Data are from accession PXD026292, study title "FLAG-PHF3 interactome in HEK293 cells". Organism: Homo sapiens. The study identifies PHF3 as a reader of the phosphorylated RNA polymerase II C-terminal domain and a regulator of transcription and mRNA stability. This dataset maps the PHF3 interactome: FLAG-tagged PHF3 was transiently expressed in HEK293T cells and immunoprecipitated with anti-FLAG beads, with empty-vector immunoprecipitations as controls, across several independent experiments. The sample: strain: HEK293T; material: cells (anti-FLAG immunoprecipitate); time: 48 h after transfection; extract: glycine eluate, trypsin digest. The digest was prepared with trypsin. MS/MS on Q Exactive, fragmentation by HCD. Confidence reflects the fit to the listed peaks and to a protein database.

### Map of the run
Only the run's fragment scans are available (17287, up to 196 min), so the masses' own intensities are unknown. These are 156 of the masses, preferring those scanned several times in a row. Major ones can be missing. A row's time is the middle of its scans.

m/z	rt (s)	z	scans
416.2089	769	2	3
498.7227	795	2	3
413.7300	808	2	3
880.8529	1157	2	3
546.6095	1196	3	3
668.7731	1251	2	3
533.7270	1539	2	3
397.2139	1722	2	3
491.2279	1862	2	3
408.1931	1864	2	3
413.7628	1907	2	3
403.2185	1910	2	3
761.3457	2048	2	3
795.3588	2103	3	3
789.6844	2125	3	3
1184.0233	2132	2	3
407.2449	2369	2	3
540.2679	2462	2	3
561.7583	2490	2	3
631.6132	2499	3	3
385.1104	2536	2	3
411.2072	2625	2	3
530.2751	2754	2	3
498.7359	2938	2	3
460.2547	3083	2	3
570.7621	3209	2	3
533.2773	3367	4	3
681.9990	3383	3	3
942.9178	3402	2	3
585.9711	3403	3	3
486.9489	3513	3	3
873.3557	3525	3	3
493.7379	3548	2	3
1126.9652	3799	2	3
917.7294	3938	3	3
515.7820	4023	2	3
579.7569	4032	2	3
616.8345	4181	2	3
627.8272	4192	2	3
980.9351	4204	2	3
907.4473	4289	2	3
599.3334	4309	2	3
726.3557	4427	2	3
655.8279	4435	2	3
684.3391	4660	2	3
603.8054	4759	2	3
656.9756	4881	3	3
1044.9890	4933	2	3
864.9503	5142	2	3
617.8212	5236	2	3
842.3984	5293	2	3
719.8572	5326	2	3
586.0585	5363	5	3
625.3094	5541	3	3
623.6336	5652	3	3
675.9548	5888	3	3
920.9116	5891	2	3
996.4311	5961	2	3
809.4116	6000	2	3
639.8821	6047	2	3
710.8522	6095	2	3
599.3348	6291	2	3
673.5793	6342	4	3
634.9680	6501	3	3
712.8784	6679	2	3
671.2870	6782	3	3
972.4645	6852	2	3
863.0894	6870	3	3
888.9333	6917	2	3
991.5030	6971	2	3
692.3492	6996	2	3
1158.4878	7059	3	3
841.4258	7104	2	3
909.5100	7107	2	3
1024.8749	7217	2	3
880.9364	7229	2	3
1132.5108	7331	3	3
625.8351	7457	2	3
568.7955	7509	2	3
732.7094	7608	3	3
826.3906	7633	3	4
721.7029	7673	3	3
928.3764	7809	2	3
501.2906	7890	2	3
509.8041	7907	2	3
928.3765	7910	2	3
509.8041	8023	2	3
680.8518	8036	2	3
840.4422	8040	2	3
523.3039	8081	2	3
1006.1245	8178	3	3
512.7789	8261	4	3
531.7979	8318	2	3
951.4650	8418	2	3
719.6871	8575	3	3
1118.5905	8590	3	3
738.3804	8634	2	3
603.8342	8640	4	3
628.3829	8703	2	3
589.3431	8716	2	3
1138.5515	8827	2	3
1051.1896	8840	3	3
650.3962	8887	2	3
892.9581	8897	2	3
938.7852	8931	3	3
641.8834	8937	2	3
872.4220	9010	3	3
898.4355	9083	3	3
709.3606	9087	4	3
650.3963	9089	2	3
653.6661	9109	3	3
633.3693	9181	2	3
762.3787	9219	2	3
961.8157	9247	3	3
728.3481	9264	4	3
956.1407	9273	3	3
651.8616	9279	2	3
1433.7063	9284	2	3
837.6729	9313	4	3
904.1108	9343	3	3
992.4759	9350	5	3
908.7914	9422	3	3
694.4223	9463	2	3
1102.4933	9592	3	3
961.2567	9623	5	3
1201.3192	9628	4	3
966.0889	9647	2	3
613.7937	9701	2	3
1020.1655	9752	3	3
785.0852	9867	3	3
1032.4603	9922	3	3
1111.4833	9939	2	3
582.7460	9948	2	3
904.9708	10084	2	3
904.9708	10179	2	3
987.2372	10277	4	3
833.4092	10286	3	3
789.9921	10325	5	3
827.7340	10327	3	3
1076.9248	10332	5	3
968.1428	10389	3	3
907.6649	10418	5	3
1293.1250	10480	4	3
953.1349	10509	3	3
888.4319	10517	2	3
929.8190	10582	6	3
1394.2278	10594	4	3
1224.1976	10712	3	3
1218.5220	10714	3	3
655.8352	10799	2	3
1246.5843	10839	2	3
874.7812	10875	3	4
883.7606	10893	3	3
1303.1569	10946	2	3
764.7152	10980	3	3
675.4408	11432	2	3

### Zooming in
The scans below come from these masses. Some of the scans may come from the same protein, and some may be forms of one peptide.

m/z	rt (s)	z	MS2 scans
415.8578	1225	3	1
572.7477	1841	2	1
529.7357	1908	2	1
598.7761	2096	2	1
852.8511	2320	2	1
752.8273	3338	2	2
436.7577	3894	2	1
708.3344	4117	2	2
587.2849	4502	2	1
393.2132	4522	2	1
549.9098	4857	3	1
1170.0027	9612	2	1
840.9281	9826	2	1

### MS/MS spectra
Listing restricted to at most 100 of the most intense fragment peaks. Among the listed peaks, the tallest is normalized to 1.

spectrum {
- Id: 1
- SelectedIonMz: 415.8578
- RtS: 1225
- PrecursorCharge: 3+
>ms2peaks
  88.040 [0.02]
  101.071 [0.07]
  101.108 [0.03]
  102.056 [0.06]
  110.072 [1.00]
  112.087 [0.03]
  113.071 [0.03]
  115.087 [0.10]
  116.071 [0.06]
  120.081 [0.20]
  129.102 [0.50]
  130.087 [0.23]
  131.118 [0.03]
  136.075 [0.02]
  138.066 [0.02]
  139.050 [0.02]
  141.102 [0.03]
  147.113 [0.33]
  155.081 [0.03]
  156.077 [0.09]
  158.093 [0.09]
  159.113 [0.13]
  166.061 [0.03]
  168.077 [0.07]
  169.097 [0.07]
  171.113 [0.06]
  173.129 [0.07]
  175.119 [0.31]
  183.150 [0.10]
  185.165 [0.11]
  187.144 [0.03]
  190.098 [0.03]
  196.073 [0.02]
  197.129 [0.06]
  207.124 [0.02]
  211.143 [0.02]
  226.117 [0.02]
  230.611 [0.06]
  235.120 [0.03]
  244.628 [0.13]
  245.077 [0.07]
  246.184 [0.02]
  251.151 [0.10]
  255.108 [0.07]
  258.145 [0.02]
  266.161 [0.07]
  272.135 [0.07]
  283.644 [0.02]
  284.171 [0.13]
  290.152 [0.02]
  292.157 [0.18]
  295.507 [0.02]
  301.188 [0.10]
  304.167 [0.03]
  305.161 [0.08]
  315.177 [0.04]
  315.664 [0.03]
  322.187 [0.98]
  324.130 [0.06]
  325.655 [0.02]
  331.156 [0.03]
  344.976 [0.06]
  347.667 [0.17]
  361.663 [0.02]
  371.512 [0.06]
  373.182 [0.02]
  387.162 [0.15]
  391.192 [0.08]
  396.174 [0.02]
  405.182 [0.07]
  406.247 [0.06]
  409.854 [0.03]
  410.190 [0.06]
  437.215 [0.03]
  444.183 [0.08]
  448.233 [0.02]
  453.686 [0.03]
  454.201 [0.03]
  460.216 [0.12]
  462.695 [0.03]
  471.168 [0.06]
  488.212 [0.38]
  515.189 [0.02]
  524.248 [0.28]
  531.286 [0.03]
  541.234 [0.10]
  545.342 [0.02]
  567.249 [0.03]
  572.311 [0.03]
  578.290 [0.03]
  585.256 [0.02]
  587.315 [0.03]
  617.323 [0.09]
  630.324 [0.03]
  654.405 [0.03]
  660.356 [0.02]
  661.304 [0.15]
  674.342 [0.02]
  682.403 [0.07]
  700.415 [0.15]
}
Possible sequences:
1. DRDTPHSDFR 99%
From: RNA-binding protein 6 (RBM6, P78332)
Peak assignments: imm(H) = 110.072, y2 = 322.187, b4 = 488.212, y1 = 175.119, y4 = 524.248, imm(F) = 120.081, b3 = 387.162, y5 = 661.304, a4 = 460.216, y1-NH3 = 158.093, y2-NH3 = 305.161, b2 = 272.135, b2-NH3 = 255.108, b7++ = 405.182, y3 = 437.215, b5-H2O = 567.249, b8-H2O++ = 453.686, y5++ = 331.156, b8++ = 462.695, precursor-H2O+++ = 409.854, imm(R-NH3) = 112.087, int PH = 235.120, b6++ = 361.663, b5 = 585.256, int RDT = 373.182, b7-H2O++ = 396.174, a1 = 88.040, int PH-CO = 207.124

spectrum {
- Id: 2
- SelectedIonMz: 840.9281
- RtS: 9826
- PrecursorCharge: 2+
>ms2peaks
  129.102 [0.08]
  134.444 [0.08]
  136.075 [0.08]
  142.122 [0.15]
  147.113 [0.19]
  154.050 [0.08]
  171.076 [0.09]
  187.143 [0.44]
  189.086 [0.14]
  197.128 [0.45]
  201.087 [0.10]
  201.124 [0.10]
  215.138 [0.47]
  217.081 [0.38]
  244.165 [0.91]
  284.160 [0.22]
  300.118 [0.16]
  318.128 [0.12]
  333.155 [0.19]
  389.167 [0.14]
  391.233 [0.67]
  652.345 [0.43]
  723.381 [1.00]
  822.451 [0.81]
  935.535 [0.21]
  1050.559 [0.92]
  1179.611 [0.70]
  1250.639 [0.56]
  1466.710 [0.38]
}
Possible sequences:
1. ITSEAEDLVANFFPK 99%
From: Proteasome activator complex subunit 3 (PSME3, P61289)
Peak assignments: y6 = 723.381, y9 = 1050.559, y2 = 244.165, y7 = 822.451, y10 = 1179.611, y3 = 391.233, y11 = 1250.639, b2 = 215.138, b2-H2O = 197.128, a2 = 187.143, y5 = 652.345, y13 = 1466.710, int SE = 217.081, b3-H2O = 284.160, y8 = 935.535, y1 = 147.113, int ANF = 333.155, int TSE-H2O = 300.118, int TSEA = 389.167, int TS = 189.086, int TSE = 318.128, int EA = 201.087, int TS-H2O = 171.076, y1-H2O = 129.102

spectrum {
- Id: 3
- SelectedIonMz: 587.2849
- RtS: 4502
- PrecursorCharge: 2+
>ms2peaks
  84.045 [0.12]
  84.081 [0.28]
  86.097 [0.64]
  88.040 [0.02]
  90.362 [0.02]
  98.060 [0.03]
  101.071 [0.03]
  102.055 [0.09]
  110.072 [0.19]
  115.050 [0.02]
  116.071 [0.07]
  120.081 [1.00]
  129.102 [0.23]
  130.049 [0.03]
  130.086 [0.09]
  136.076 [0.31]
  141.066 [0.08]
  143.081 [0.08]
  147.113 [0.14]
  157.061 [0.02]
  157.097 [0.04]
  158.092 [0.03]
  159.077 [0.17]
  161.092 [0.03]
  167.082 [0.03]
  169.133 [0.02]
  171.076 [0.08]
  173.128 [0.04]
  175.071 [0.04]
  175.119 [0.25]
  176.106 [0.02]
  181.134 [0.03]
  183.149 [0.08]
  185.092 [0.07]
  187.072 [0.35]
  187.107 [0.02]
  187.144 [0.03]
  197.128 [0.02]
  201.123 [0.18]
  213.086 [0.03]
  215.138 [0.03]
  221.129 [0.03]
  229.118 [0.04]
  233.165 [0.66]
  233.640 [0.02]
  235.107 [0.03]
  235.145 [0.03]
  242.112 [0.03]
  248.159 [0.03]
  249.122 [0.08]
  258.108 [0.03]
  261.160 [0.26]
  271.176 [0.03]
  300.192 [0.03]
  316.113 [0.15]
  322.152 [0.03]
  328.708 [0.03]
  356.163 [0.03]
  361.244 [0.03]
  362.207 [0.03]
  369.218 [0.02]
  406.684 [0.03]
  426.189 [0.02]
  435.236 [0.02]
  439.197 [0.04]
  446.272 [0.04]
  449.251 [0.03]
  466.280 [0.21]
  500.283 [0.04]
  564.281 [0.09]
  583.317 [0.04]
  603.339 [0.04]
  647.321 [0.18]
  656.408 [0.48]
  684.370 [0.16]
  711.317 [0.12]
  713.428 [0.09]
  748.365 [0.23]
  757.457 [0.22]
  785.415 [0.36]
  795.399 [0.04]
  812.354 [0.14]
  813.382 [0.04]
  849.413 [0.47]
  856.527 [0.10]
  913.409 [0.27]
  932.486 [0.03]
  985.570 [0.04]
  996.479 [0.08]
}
Possible sequences:
1. LFTTM(+15.99)ELM(+15.99)R 99%
From: 26S proteasome non-ATPase regulatory subunit 12 (PSMD12, O00232)
Peak assignments: imm(F) = 120.081, a2 = 233.165, imm(L/I) = 86.097, y7-CH4SO = 849.413, y7 = 913.409, b2 = 261.160, y1 = 175.119, y6-CH4SO = 748.365, y5-CH4SO = 647.321, y6 = 812.354, imm(E-H2O) = 84.045, y5 = 711.317, y4 = 564.281, imm(E) = 102.055, y8-CH4SO = 996.479, y4-CH4SO = 500.283, y2 = 322.152, b3 = 362.207, y5++ = 356.163, y6++ = 406.684, y1-NH3 = 158.092, y3 = 435.236

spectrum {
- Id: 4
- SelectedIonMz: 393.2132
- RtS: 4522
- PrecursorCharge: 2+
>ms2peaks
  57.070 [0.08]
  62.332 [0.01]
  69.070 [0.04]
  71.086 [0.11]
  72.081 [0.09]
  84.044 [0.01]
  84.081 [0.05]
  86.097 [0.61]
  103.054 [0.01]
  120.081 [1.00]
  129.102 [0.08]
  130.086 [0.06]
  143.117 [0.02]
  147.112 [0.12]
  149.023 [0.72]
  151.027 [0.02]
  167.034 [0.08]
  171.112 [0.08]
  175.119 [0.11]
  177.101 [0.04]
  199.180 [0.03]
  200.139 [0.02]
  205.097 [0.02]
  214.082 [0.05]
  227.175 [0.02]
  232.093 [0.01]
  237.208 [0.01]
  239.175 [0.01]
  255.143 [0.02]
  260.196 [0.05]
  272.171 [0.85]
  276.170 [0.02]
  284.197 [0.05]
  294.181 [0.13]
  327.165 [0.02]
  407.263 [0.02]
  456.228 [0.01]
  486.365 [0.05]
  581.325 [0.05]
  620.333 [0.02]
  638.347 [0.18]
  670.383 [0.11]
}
Possible sequences:
1. FGSSLFK 99%
From: ORC ubiquitin ligase 1 (OBI1, Q5W0B1)
Peak assignments: imm(F) = 120.081, imm(L/I) = 86.097, y6 = 638.347, y2 = 294.181, y1 = 147.112, y1-H2O = 129.102, y1-NH3 = 130.086, imm(K-NH3) = 84.081, y5 = 581.325, int GSS-H2O = 214.082, a2 = 177.101, b2 = 205.097, y3 = 407.263, y6-H2O = 620.333, y2-H2O = 276.170, int GSS = 232.093

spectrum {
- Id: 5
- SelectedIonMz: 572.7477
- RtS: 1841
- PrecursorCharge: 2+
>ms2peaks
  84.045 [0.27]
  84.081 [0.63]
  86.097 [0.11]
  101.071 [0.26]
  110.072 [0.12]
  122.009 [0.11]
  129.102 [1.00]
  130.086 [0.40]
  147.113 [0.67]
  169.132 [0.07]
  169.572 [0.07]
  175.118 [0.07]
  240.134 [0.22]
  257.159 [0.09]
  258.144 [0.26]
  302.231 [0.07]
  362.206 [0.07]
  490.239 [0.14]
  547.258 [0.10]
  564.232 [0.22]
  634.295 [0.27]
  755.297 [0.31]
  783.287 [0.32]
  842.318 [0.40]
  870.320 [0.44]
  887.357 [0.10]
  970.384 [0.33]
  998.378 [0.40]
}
Possible sequences:
1. RGFEGSC(+45.99)SQK 99%
From: 17S U2 SnRNP complex component HTATSF1 (HTATSF1, O43719)
Peak assignments: y1-H2O = 129.102, y1 = 147.113, imm(K-NH3) = 84.081, b8 = 870.320, y1-NH3 = 130.086, b9 = 998.378, y9-H2O = 970.384, b7 = 783.287, a7 = 755.297, imm(E-H2O) = 84.045, b6 = 634.295, y2-NH3 = 258.144, imm(Q) = 101.071, precursor-NH3++ = 564.232, b4 = 490.239, b5 = 547.258, y2-H2O = 257.159, y3 = 362.206

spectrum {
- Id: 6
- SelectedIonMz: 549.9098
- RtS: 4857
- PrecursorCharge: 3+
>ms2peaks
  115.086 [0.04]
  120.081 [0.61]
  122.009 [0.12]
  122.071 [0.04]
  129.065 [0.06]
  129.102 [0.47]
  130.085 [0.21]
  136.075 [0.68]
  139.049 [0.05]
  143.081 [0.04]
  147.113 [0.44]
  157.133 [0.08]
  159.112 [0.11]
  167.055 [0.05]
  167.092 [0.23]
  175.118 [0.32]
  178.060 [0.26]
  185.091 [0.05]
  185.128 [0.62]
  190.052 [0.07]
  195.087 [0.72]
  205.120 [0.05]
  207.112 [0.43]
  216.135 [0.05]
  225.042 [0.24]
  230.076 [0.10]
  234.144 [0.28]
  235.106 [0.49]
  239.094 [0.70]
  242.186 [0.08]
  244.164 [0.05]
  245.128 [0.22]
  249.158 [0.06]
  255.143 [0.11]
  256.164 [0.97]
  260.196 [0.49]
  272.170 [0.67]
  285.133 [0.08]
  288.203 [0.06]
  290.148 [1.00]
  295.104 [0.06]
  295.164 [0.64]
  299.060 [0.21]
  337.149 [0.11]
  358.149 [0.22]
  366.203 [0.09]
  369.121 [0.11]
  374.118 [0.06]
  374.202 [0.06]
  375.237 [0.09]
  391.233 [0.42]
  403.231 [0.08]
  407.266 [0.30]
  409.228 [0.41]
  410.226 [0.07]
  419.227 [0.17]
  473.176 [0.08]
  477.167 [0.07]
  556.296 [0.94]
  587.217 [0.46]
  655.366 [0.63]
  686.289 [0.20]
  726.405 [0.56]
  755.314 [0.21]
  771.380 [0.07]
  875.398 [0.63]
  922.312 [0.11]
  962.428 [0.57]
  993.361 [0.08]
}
Possible sequences:
1. GHYN(+0.98)NVSC(+45.99)AVFHPR 70%
2. GHYNN(+0.98)VSC(+45.99)AVFHPR 30%
From: Coatomer subunit alpha (COPA, P53621)
Peak assignments (top candidate): y4 = 556.296, b2 = 195.087, imm(Y) = 136.075, y2 = 272.170, y7 = 875.398, y5 = 655.366, imm(F) = 120.081, y8 = 962.428, y6 = 726.405, b5 = 587.217, y3 = 409.228, y1 = 175.118, a2 = 167.092, b3 = 358.149, b7-H2O = 755.314, b6 = 686.289, y2-NH3 = 255.143, b8 = 922.312, int N(+0.98)N = 230.076, b9 = 993.361, int FH = 285.133, b4 = 473.176, y3++ = 205.120

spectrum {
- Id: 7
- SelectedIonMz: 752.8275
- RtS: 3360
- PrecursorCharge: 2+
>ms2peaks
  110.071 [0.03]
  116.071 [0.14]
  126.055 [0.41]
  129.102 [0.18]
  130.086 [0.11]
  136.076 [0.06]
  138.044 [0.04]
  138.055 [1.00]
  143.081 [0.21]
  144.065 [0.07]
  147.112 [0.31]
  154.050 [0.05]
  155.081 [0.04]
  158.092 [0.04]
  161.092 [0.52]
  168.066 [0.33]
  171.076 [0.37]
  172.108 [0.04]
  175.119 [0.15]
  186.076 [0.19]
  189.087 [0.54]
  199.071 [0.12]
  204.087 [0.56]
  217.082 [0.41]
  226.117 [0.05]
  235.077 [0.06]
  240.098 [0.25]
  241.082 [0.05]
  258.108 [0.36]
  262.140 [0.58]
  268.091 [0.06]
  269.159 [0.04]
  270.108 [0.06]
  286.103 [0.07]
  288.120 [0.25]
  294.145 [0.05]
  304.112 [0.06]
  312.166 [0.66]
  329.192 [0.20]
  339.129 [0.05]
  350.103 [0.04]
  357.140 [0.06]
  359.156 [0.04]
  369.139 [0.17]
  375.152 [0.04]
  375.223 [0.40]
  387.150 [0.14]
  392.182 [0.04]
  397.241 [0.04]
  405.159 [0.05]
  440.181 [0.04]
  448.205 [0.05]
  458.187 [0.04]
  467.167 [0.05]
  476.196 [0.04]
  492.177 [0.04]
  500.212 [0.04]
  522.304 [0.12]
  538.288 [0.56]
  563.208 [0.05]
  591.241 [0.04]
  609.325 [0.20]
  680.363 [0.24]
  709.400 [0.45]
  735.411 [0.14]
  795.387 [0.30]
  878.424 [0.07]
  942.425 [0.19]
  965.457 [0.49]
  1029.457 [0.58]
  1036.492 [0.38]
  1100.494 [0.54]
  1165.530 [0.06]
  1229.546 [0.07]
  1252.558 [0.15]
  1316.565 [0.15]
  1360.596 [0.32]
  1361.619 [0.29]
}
Possible sequences:
1. TSSEASM(+15.99)DAAYLDK 99%
From: ORC ubiquitin ligase 1 (OBI1, Q5W0B1)
Peak assignments: y9 = 1029.457, y2 = 262.140, y4 = 538.288, y10 = 1100.494, b2 = 189.087, a2 = 161.092, y9-CH4SO = 965.457, int SE = 217.082, y3 = 375.223, y10-CH4SO = 1036.492, b2-H2O = 171.076, b3-H2O = 258.108, y1 = 147.112, y7 = 795.387, int SEA = 288.120, y6 = 680.363, int AA = 143.081, y5 = 609.325, y8 = 942.425, y1-H2O = 129.102, y12 = 1316.565, b4-H2O = 387.150, int SE-H2O = 199.071, y1-NH3 = 130.086, y11 = 1229.546, y8-CH4SO = 878.424, int SSE-H2O = 286.103, imm(Y) = 136.076, int SEA-H2O = 270.108, y11-CH4SO = 1165.530, int SSE = 304.112, b4 = 405.159, a5 = 448.205, b5-H2O = 458.187, int SM(+15.99)D = 350.103, b5 = 476.196, int SSEA = 375.152, int YLD = 392.182

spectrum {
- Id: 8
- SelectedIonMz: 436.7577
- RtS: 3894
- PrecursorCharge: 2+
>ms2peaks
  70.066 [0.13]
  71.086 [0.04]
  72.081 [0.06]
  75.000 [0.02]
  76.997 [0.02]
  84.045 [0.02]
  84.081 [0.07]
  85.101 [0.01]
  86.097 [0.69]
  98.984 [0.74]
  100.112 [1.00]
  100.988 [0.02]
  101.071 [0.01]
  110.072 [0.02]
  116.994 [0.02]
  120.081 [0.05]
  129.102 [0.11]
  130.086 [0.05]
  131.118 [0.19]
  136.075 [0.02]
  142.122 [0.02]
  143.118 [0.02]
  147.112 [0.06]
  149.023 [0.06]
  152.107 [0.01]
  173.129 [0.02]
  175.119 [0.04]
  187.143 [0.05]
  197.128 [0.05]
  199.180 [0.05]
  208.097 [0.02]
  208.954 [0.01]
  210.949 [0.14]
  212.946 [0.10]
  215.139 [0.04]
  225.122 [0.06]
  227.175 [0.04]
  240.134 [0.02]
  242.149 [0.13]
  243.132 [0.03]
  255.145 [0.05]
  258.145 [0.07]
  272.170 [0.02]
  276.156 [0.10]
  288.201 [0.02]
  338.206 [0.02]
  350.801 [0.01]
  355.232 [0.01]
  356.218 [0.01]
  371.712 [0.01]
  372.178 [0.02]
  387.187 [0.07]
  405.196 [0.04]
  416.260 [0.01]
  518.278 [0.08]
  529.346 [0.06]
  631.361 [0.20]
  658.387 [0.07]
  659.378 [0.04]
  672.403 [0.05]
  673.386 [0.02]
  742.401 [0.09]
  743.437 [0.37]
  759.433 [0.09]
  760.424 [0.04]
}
Possible sequences:
1. LQLLEEK 99%
From: Cell division cycle and apoptosis regulator protein 1 (CCAR1, Q8IX12) (or a close relative)
Peak assignments: imm(L/I) = 86.097, y5 = 631.361, b2 = 242.149, y1-H2O = 129.102, y2 = 276.156, y6 = 759.433, y6-NH3 = 742.401, y4 = 518.278, y2-H2O = 258.145, y3-H2O = 387.187, imm(K-NH3) = 84.081, y1 = 147.112, b2-NH3 = 225.122, y1-NH3 = 130.086, y3 = 405.196, imm(E-H2O) = 84.045, int LEE = 372.178, b3-NH3 = 338.206, int LLE = 356.218, b3 = 355.232, imm(Q) = 101.071

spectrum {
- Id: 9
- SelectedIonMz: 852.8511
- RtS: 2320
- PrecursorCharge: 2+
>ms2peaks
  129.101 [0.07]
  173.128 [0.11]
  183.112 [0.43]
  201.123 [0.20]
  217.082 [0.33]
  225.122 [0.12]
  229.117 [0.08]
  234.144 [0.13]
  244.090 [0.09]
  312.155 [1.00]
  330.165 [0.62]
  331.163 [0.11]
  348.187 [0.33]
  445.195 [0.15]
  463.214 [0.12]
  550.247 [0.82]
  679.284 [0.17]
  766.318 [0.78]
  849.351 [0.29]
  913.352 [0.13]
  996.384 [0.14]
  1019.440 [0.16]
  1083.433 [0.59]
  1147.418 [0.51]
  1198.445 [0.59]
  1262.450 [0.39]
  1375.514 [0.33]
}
Possible sequences:
1. ISELDSM(+15.99)M(+15.99)SESDNSK 99%
From: ORC ubiquitin ligase 1 (OBI1, Q5W0B1)
Peak assignments: b3-H2O = 312.155, y5 = 550.247, y7 = 766.318, b3 = 330.165, y11-CH4SO = 1198.445, y10 = 1147.418, b2-H2O = 183.112, y11 = 1262.450, int SE = 217.082, y3 = 348.187, y8-CH4SO = 849.351, b2 = 201.123, y6 = 679.284, y9-CH4SO = 996.384, y2 = 234.144, y8 = 913.352, y4 = 463.214, a2 = 173.128, y3-NH3 = 331.163, int LD = 229.117, y1-H2O = 129.101

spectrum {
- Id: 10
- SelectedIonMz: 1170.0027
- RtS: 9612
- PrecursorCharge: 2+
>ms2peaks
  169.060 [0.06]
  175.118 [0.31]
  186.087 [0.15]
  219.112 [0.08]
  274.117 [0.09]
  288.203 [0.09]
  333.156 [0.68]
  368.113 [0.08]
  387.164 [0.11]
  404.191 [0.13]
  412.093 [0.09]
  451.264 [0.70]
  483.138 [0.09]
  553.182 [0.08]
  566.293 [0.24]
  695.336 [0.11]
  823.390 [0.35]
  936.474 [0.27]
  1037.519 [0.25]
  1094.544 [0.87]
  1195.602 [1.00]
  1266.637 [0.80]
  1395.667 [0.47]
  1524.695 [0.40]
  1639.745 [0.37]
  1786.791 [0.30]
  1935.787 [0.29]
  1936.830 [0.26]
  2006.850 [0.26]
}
Possible sequences:
1. NAFAC(+45.99)FDEEATGTIQEDYLR 99%
From: Myosin regulatory light chain 12A (MYL12A, P19105) (or a close relative)
Peak assignments: y10 = 1195.602, y9 = 1094.544, y11 = 1266.637, y3 = 451.264, b3 = 333.156, y12 = 1395.667, y13 = 1524.695, y14 = 1639.745, y6 = 823.390, y1 = 175.118, y15 = 1786.791, y16 = 1935.787, y7 = 936.474, y17 = 2006.850, y8 = 1037.519, y4 = 566.293, b2 = 186.087, b4 = 404.191, y5 = 695.336, b4-NH3 = 387.164, int AC(+45.99)FD = 483.138, y2 = 288.203, int AF = 219.112, b5 = 553.182, b2-NH3 = 169.060

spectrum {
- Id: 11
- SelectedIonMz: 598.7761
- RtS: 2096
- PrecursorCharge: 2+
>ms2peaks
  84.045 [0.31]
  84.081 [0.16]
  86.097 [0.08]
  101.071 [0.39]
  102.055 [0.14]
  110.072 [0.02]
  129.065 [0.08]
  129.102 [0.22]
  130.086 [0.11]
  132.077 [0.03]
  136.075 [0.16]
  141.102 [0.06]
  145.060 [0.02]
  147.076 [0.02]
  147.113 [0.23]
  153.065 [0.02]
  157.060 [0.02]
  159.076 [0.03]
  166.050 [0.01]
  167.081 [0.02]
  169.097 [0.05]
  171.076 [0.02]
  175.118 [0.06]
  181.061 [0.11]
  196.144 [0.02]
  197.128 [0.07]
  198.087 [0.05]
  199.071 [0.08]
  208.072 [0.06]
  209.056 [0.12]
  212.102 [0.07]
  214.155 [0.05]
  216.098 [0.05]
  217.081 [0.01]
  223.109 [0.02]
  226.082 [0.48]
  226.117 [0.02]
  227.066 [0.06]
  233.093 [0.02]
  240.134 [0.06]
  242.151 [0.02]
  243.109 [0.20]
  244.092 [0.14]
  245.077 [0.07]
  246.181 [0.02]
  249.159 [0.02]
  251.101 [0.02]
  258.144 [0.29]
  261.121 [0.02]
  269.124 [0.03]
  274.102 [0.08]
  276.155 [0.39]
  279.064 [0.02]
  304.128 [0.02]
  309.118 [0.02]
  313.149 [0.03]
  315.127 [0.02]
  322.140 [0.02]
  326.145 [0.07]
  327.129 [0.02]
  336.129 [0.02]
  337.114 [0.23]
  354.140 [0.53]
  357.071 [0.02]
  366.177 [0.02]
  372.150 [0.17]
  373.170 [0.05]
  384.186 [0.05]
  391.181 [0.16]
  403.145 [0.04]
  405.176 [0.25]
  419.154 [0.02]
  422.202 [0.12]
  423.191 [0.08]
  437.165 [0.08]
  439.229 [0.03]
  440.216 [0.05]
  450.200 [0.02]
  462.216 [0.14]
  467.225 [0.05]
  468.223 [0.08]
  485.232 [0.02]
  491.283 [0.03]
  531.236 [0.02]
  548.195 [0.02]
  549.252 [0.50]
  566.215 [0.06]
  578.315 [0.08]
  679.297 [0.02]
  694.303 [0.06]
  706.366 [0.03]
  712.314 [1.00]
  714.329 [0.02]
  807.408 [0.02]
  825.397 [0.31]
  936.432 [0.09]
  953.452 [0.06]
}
Possible sequences:
1. ENQIYSADEK 99%
From: NF-kappa-B-activating protein (NKAP, Q8N5F7) (or a close relative)
Peak assignments: y6 = 712.314, b3-H2O = 354.140, y5 = 549.252, b2-H2O = 226.082, imm(Q) = 101.071, y2 = 276.155, y7 = 825.397, imm(E-H2O) = 84.045, y2-H2O = 258.144, y1 = 147.113, y1-H2O = 129.102, int NQ = 243.109, b3 = 372.150, imm(Y) = 136.075, imm(K-NH3) = 84.081, y3 = 391.181, y4 = 462.216, b2 = 244.092, a1 = 102.055, y1-NH3 = 130.086, y8-NH3 = 936.432, int YSAD = 437.165, int SAD = 274.102, y8-H2O++ = 468.223, imm(L/I) = 86.097, int DE = 245.077, y8 = 953.452, b2-NH3 = 227.066, y6-H2O = 694.303, a2 = 216.098, y3-H2O = 373.170, b4-H2O = 467.225, int QI-CO = 214.155, int SADE = 403.145, int SA = 159.076, int YS = 251.101, int QI = 242.151, y5-H2O = 531.236, b4 = 485.232, int YSA = 322.140, int YSA-H2O = 304.128, int YS-H2O = 233.093, int YS-CO = 223.109, int DE-CO = 217.081

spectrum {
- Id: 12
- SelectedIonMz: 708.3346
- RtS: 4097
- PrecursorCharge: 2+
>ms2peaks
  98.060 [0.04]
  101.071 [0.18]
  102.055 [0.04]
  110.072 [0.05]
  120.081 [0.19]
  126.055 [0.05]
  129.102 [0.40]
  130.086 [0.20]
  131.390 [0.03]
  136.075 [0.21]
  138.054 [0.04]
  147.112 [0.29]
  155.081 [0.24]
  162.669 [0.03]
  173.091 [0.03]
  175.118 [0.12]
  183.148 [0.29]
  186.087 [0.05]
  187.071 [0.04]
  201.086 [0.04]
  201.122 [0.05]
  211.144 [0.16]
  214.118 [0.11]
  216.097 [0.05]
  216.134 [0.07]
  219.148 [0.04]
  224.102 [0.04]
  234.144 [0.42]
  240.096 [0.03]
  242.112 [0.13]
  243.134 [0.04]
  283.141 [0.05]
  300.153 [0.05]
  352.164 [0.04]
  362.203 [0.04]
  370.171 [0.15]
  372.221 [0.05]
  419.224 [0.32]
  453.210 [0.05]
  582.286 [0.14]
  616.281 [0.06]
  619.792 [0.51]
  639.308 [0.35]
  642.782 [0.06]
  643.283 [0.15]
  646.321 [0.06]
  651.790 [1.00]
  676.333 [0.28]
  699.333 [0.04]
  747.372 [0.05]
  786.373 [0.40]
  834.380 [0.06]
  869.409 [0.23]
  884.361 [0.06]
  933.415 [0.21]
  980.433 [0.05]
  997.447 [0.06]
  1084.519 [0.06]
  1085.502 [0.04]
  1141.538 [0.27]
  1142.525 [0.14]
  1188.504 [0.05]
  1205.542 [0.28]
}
Possible sequences:
1. LPGSQM(+15.99)FGYGQSK 99%
From: RNA-binding protein 6 (RBM6, P78332)
Peak assignments: y12++ = 651.790, y12-CH4SO++ = 619.792, y2 = 234.144, y1-H2O = 129.102, y7 = 786.373, y6 = 639.308, y4 = 419.224, y1 = 147.112, a2 = 183.148, precursor-CH4SO++ = 676.333, int PG = 155.081, y8-CH4SO = 869.409, y8 = 933.415, imm(Y) = 136.075, y1-NH3 = 130.086, imm(F) = 120.081, imm(Q) = 101.071, b2 = 211.144, y12-NH3++ = 643.283, int PGSQ = 370.171, y5 = 582.286, int PGS = 242.112, y2-H2O = 216.134, y12-H2O++ = 642.782, b9 = 997.447, b8 = 834.380, int SQ = 216.097, y11-NH3 = 1188.504, int GQ = 186.087, int PGS-H2O = 224.102, precursor-H2O++ = 699.333, y3 = 362.203

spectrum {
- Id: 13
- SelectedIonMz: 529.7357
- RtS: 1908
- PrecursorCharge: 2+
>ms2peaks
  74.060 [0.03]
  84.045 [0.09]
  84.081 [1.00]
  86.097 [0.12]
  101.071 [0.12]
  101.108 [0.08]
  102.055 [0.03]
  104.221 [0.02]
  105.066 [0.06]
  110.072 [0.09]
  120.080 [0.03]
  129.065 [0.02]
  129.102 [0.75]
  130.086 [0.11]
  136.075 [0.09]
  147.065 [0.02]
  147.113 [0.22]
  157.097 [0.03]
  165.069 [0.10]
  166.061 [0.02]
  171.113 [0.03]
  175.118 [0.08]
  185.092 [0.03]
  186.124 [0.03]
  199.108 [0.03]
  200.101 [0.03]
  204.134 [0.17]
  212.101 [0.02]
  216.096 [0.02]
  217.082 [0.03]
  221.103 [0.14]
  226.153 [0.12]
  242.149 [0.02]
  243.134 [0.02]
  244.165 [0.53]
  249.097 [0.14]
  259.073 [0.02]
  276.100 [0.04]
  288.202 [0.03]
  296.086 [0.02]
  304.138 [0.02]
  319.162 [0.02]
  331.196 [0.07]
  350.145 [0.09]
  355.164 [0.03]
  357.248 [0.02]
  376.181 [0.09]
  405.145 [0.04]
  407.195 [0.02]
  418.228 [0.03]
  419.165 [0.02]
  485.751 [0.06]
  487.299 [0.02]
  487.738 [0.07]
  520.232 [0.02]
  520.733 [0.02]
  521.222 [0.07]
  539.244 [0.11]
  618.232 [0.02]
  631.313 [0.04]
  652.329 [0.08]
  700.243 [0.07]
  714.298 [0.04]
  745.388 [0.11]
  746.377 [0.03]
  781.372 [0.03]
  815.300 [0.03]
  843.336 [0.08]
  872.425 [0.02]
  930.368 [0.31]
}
Possible sequences:
1. KSEC(+45.99)FSSPK 99%
From: ORC ubiquitin ligase 1 (OBI1, Q5W0B1)
Peak assignments: imm(K-NH3) = 84.081, y1-H2O = 129.102, y2 = 244.165, y8 = 930.368, y1 = 147.113, y2-H2O = 226.153, y1-NH3 = 130.086, imm(E-H2O) = 84.045, y7 = 843.336, a1 = 101.108, y3 = 331.196, precursor-NH3++ = 521.222, y6 = 714.298, y4 = 418.228, b7 = 815.300, imm(E) = 102.055, imm(F) = 120.080, b2-NH3 = 199.108, precursor-H2O++ = 520.733

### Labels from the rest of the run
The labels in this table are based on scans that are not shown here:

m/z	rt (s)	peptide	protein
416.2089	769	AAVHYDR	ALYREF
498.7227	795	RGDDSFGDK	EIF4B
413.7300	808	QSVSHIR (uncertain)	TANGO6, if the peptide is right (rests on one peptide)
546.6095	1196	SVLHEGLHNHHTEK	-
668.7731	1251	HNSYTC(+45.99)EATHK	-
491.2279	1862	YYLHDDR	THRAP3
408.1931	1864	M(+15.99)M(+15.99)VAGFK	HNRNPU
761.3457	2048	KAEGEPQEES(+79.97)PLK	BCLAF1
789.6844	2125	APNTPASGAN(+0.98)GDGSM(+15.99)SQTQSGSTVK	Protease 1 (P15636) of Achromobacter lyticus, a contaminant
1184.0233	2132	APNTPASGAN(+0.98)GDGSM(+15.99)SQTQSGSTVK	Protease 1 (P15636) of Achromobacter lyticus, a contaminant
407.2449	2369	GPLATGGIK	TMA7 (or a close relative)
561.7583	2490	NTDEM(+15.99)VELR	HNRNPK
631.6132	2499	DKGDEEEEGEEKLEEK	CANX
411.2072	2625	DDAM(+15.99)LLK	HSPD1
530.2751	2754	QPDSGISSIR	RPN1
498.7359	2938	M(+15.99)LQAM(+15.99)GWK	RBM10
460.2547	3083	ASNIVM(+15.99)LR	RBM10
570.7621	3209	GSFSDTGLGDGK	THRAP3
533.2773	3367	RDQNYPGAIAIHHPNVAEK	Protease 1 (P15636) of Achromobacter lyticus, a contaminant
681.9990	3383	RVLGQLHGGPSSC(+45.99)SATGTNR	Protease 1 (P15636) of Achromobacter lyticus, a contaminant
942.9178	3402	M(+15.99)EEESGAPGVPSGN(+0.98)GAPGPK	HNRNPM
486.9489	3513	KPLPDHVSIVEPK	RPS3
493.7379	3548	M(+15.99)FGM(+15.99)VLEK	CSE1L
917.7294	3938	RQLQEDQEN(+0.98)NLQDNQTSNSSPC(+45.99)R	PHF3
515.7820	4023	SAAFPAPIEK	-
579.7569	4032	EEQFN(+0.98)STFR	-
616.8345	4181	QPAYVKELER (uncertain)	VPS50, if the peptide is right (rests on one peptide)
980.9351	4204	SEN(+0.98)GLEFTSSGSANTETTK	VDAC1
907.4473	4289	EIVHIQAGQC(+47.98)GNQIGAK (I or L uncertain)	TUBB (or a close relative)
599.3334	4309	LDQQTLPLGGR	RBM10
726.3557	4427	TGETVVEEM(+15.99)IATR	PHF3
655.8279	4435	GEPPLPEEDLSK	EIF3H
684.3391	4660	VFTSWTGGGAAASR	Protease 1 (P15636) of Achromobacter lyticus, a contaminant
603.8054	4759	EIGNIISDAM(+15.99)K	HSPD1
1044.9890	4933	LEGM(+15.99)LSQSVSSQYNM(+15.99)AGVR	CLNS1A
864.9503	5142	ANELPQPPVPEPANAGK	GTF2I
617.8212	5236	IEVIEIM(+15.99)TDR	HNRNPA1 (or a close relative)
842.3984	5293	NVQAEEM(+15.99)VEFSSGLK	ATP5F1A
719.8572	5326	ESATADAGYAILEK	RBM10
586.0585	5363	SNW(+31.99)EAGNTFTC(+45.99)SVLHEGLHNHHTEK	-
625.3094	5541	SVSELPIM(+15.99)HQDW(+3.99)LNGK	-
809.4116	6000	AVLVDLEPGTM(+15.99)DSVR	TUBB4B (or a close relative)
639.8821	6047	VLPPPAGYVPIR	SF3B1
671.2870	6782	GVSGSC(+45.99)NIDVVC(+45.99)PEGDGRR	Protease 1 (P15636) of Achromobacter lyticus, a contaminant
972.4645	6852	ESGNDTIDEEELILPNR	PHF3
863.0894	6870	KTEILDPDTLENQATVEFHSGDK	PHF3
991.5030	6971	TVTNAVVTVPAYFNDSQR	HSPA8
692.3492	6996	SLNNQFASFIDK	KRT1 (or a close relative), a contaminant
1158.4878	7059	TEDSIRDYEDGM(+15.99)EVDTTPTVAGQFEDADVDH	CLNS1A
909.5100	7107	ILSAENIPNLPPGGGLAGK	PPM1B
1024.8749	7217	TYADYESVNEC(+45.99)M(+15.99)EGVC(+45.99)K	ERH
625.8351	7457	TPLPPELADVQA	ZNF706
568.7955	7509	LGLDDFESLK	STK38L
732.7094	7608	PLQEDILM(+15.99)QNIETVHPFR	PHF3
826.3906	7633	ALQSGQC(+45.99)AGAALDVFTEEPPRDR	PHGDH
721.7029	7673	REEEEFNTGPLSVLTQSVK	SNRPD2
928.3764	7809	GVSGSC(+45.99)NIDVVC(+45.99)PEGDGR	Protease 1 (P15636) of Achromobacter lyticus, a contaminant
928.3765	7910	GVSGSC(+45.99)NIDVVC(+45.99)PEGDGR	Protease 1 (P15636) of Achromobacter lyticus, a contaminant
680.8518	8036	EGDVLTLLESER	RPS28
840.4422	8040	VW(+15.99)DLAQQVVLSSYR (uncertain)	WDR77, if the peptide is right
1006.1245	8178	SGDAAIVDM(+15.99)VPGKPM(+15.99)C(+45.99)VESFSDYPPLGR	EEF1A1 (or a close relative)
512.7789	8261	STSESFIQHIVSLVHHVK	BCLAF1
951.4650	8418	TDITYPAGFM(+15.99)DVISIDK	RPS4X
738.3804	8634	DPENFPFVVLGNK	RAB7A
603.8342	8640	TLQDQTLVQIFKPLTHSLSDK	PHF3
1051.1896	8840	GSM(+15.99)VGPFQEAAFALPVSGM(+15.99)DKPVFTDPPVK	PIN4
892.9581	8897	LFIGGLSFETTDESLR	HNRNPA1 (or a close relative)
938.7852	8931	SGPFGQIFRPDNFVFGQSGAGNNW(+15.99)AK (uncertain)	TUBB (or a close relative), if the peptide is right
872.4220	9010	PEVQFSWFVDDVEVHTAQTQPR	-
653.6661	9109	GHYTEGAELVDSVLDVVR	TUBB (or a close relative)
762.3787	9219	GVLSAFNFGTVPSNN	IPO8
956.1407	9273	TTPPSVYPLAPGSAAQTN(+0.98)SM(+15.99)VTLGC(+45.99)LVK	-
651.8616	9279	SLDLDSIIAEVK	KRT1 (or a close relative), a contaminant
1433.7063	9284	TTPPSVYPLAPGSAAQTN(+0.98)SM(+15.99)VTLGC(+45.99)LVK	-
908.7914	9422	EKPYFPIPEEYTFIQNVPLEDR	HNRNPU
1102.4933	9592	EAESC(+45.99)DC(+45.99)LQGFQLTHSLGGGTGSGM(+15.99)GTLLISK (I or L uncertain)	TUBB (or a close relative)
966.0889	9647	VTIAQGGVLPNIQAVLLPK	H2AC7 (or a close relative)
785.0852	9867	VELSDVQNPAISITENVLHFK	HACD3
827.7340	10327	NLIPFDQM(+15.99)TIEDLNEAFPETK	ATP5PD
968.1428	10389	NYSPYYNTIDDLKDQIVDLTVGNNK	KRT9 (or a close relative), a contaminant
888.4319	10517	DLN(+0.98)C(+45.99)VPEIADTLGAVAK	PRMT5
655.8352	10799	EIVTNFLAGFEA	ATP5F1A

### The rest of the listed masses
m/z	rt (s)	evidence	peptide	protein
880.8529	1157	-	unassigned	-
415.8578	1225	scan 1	DRDTPHSDFR	RBM6
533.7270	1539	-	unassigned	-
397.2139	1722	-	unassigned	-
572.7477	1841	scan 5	RGFEGSC(+45.99)SQK	HTATSF1
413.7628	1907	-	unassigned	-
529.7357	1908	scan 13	KSEC(+45.99)FSSPK	OBI1
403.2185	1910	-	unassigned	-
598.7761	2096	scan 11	ENQIYSADEK	NKAP (or a close relative)
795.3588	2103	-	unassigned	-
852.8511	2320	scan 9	ISELDSM(+15.99)M(+15.99)SESDNSK	OBI1
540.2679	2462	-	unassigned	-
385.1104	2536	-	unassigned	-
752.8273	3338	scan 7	TSSEASM(+15.99)DAAYLDK	OBI1
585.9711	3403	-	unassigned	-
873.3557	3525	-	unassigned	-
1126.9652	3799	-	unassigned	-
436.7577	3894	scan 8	LQLLEEK	CCAR1 (or a close relative)
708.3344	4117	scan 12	LPGSQM(+15.99)FGYGQSK	RBM6
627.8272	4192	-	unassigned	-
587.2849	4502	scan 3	LFTTM(+15.99)ELM(+15.99)R	PSMD12
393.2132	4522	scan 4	FGSSLFK	OBI1
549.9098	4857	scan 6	GHYN(+0.98)NVSC(+45.99)AVFHPR (site uncertain)	COPA
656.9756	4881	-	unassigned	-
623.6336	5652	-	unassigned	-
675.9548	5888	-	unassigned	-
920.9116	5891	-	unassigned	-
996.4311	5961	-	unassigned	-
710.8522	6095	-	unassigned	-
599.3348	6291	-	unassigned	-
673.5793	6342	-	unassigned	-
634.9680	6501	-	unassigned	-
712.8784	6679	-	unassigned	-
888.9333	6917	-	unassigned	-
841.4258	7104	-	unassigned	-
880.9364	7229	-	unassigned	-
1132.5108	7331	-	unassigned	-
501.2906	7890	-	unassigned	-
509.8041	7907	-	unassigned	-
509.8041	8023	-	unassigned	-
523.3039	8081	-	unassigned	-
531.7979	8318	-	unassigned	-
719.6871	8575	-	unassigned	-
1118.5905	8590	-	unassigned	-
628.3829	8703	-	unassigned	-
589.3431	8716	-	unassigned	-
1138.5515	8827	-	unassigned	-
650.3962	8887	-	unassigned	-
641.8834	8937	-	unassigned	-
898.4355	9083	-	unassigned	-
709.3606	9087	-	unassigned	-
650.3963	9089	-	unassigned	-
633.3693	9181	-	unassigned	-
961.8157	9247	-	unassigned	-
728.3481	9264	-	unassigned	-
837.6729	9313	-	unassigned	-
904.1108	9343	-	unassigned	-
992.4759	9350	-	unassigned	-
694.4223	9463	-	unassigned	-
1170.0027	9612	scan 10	NAFAC(+45.99)FDEEATGTIQEDYLR	MYL12A (or a close relative)
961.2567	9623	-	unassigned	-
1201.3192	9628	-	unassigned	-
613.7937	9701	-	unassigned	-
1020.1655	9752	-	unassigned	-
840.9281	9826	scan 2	ITSEAEDLVANFFPK	PSME3
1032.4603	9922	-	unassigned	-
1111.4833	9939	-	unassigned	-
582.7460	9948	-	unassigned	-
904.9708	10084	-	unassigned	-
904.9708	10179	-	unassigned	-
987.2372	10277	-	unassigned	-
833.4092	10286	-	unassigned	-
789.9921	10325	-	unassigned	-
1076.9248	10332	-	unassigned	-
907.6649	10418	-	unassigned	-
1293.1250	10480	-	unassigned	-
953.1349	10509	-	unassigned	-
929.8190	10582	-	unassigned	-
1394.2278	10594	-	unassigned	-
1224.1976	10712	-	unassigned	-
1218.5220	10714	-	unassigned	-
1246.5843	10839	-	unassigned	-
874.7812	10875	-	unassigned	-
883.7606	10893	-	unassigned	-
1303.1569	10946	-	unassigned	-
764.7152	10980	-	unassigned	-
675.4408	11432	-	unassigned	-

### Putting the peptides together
- Scans 1 and 12: 2 peptides of RNA-binding protein 6 (RBM6, P78332). These scans cover residues 249-258 and 413-425 of its 1123 residues.
- Scans 4, 7, 9 and 13: 4 peptides of ORC ubiquitin ligase 1 (OBI1, Q5W0B1). These scans cover residues 455-463, 524-552 and 668-674 of its 726 residues.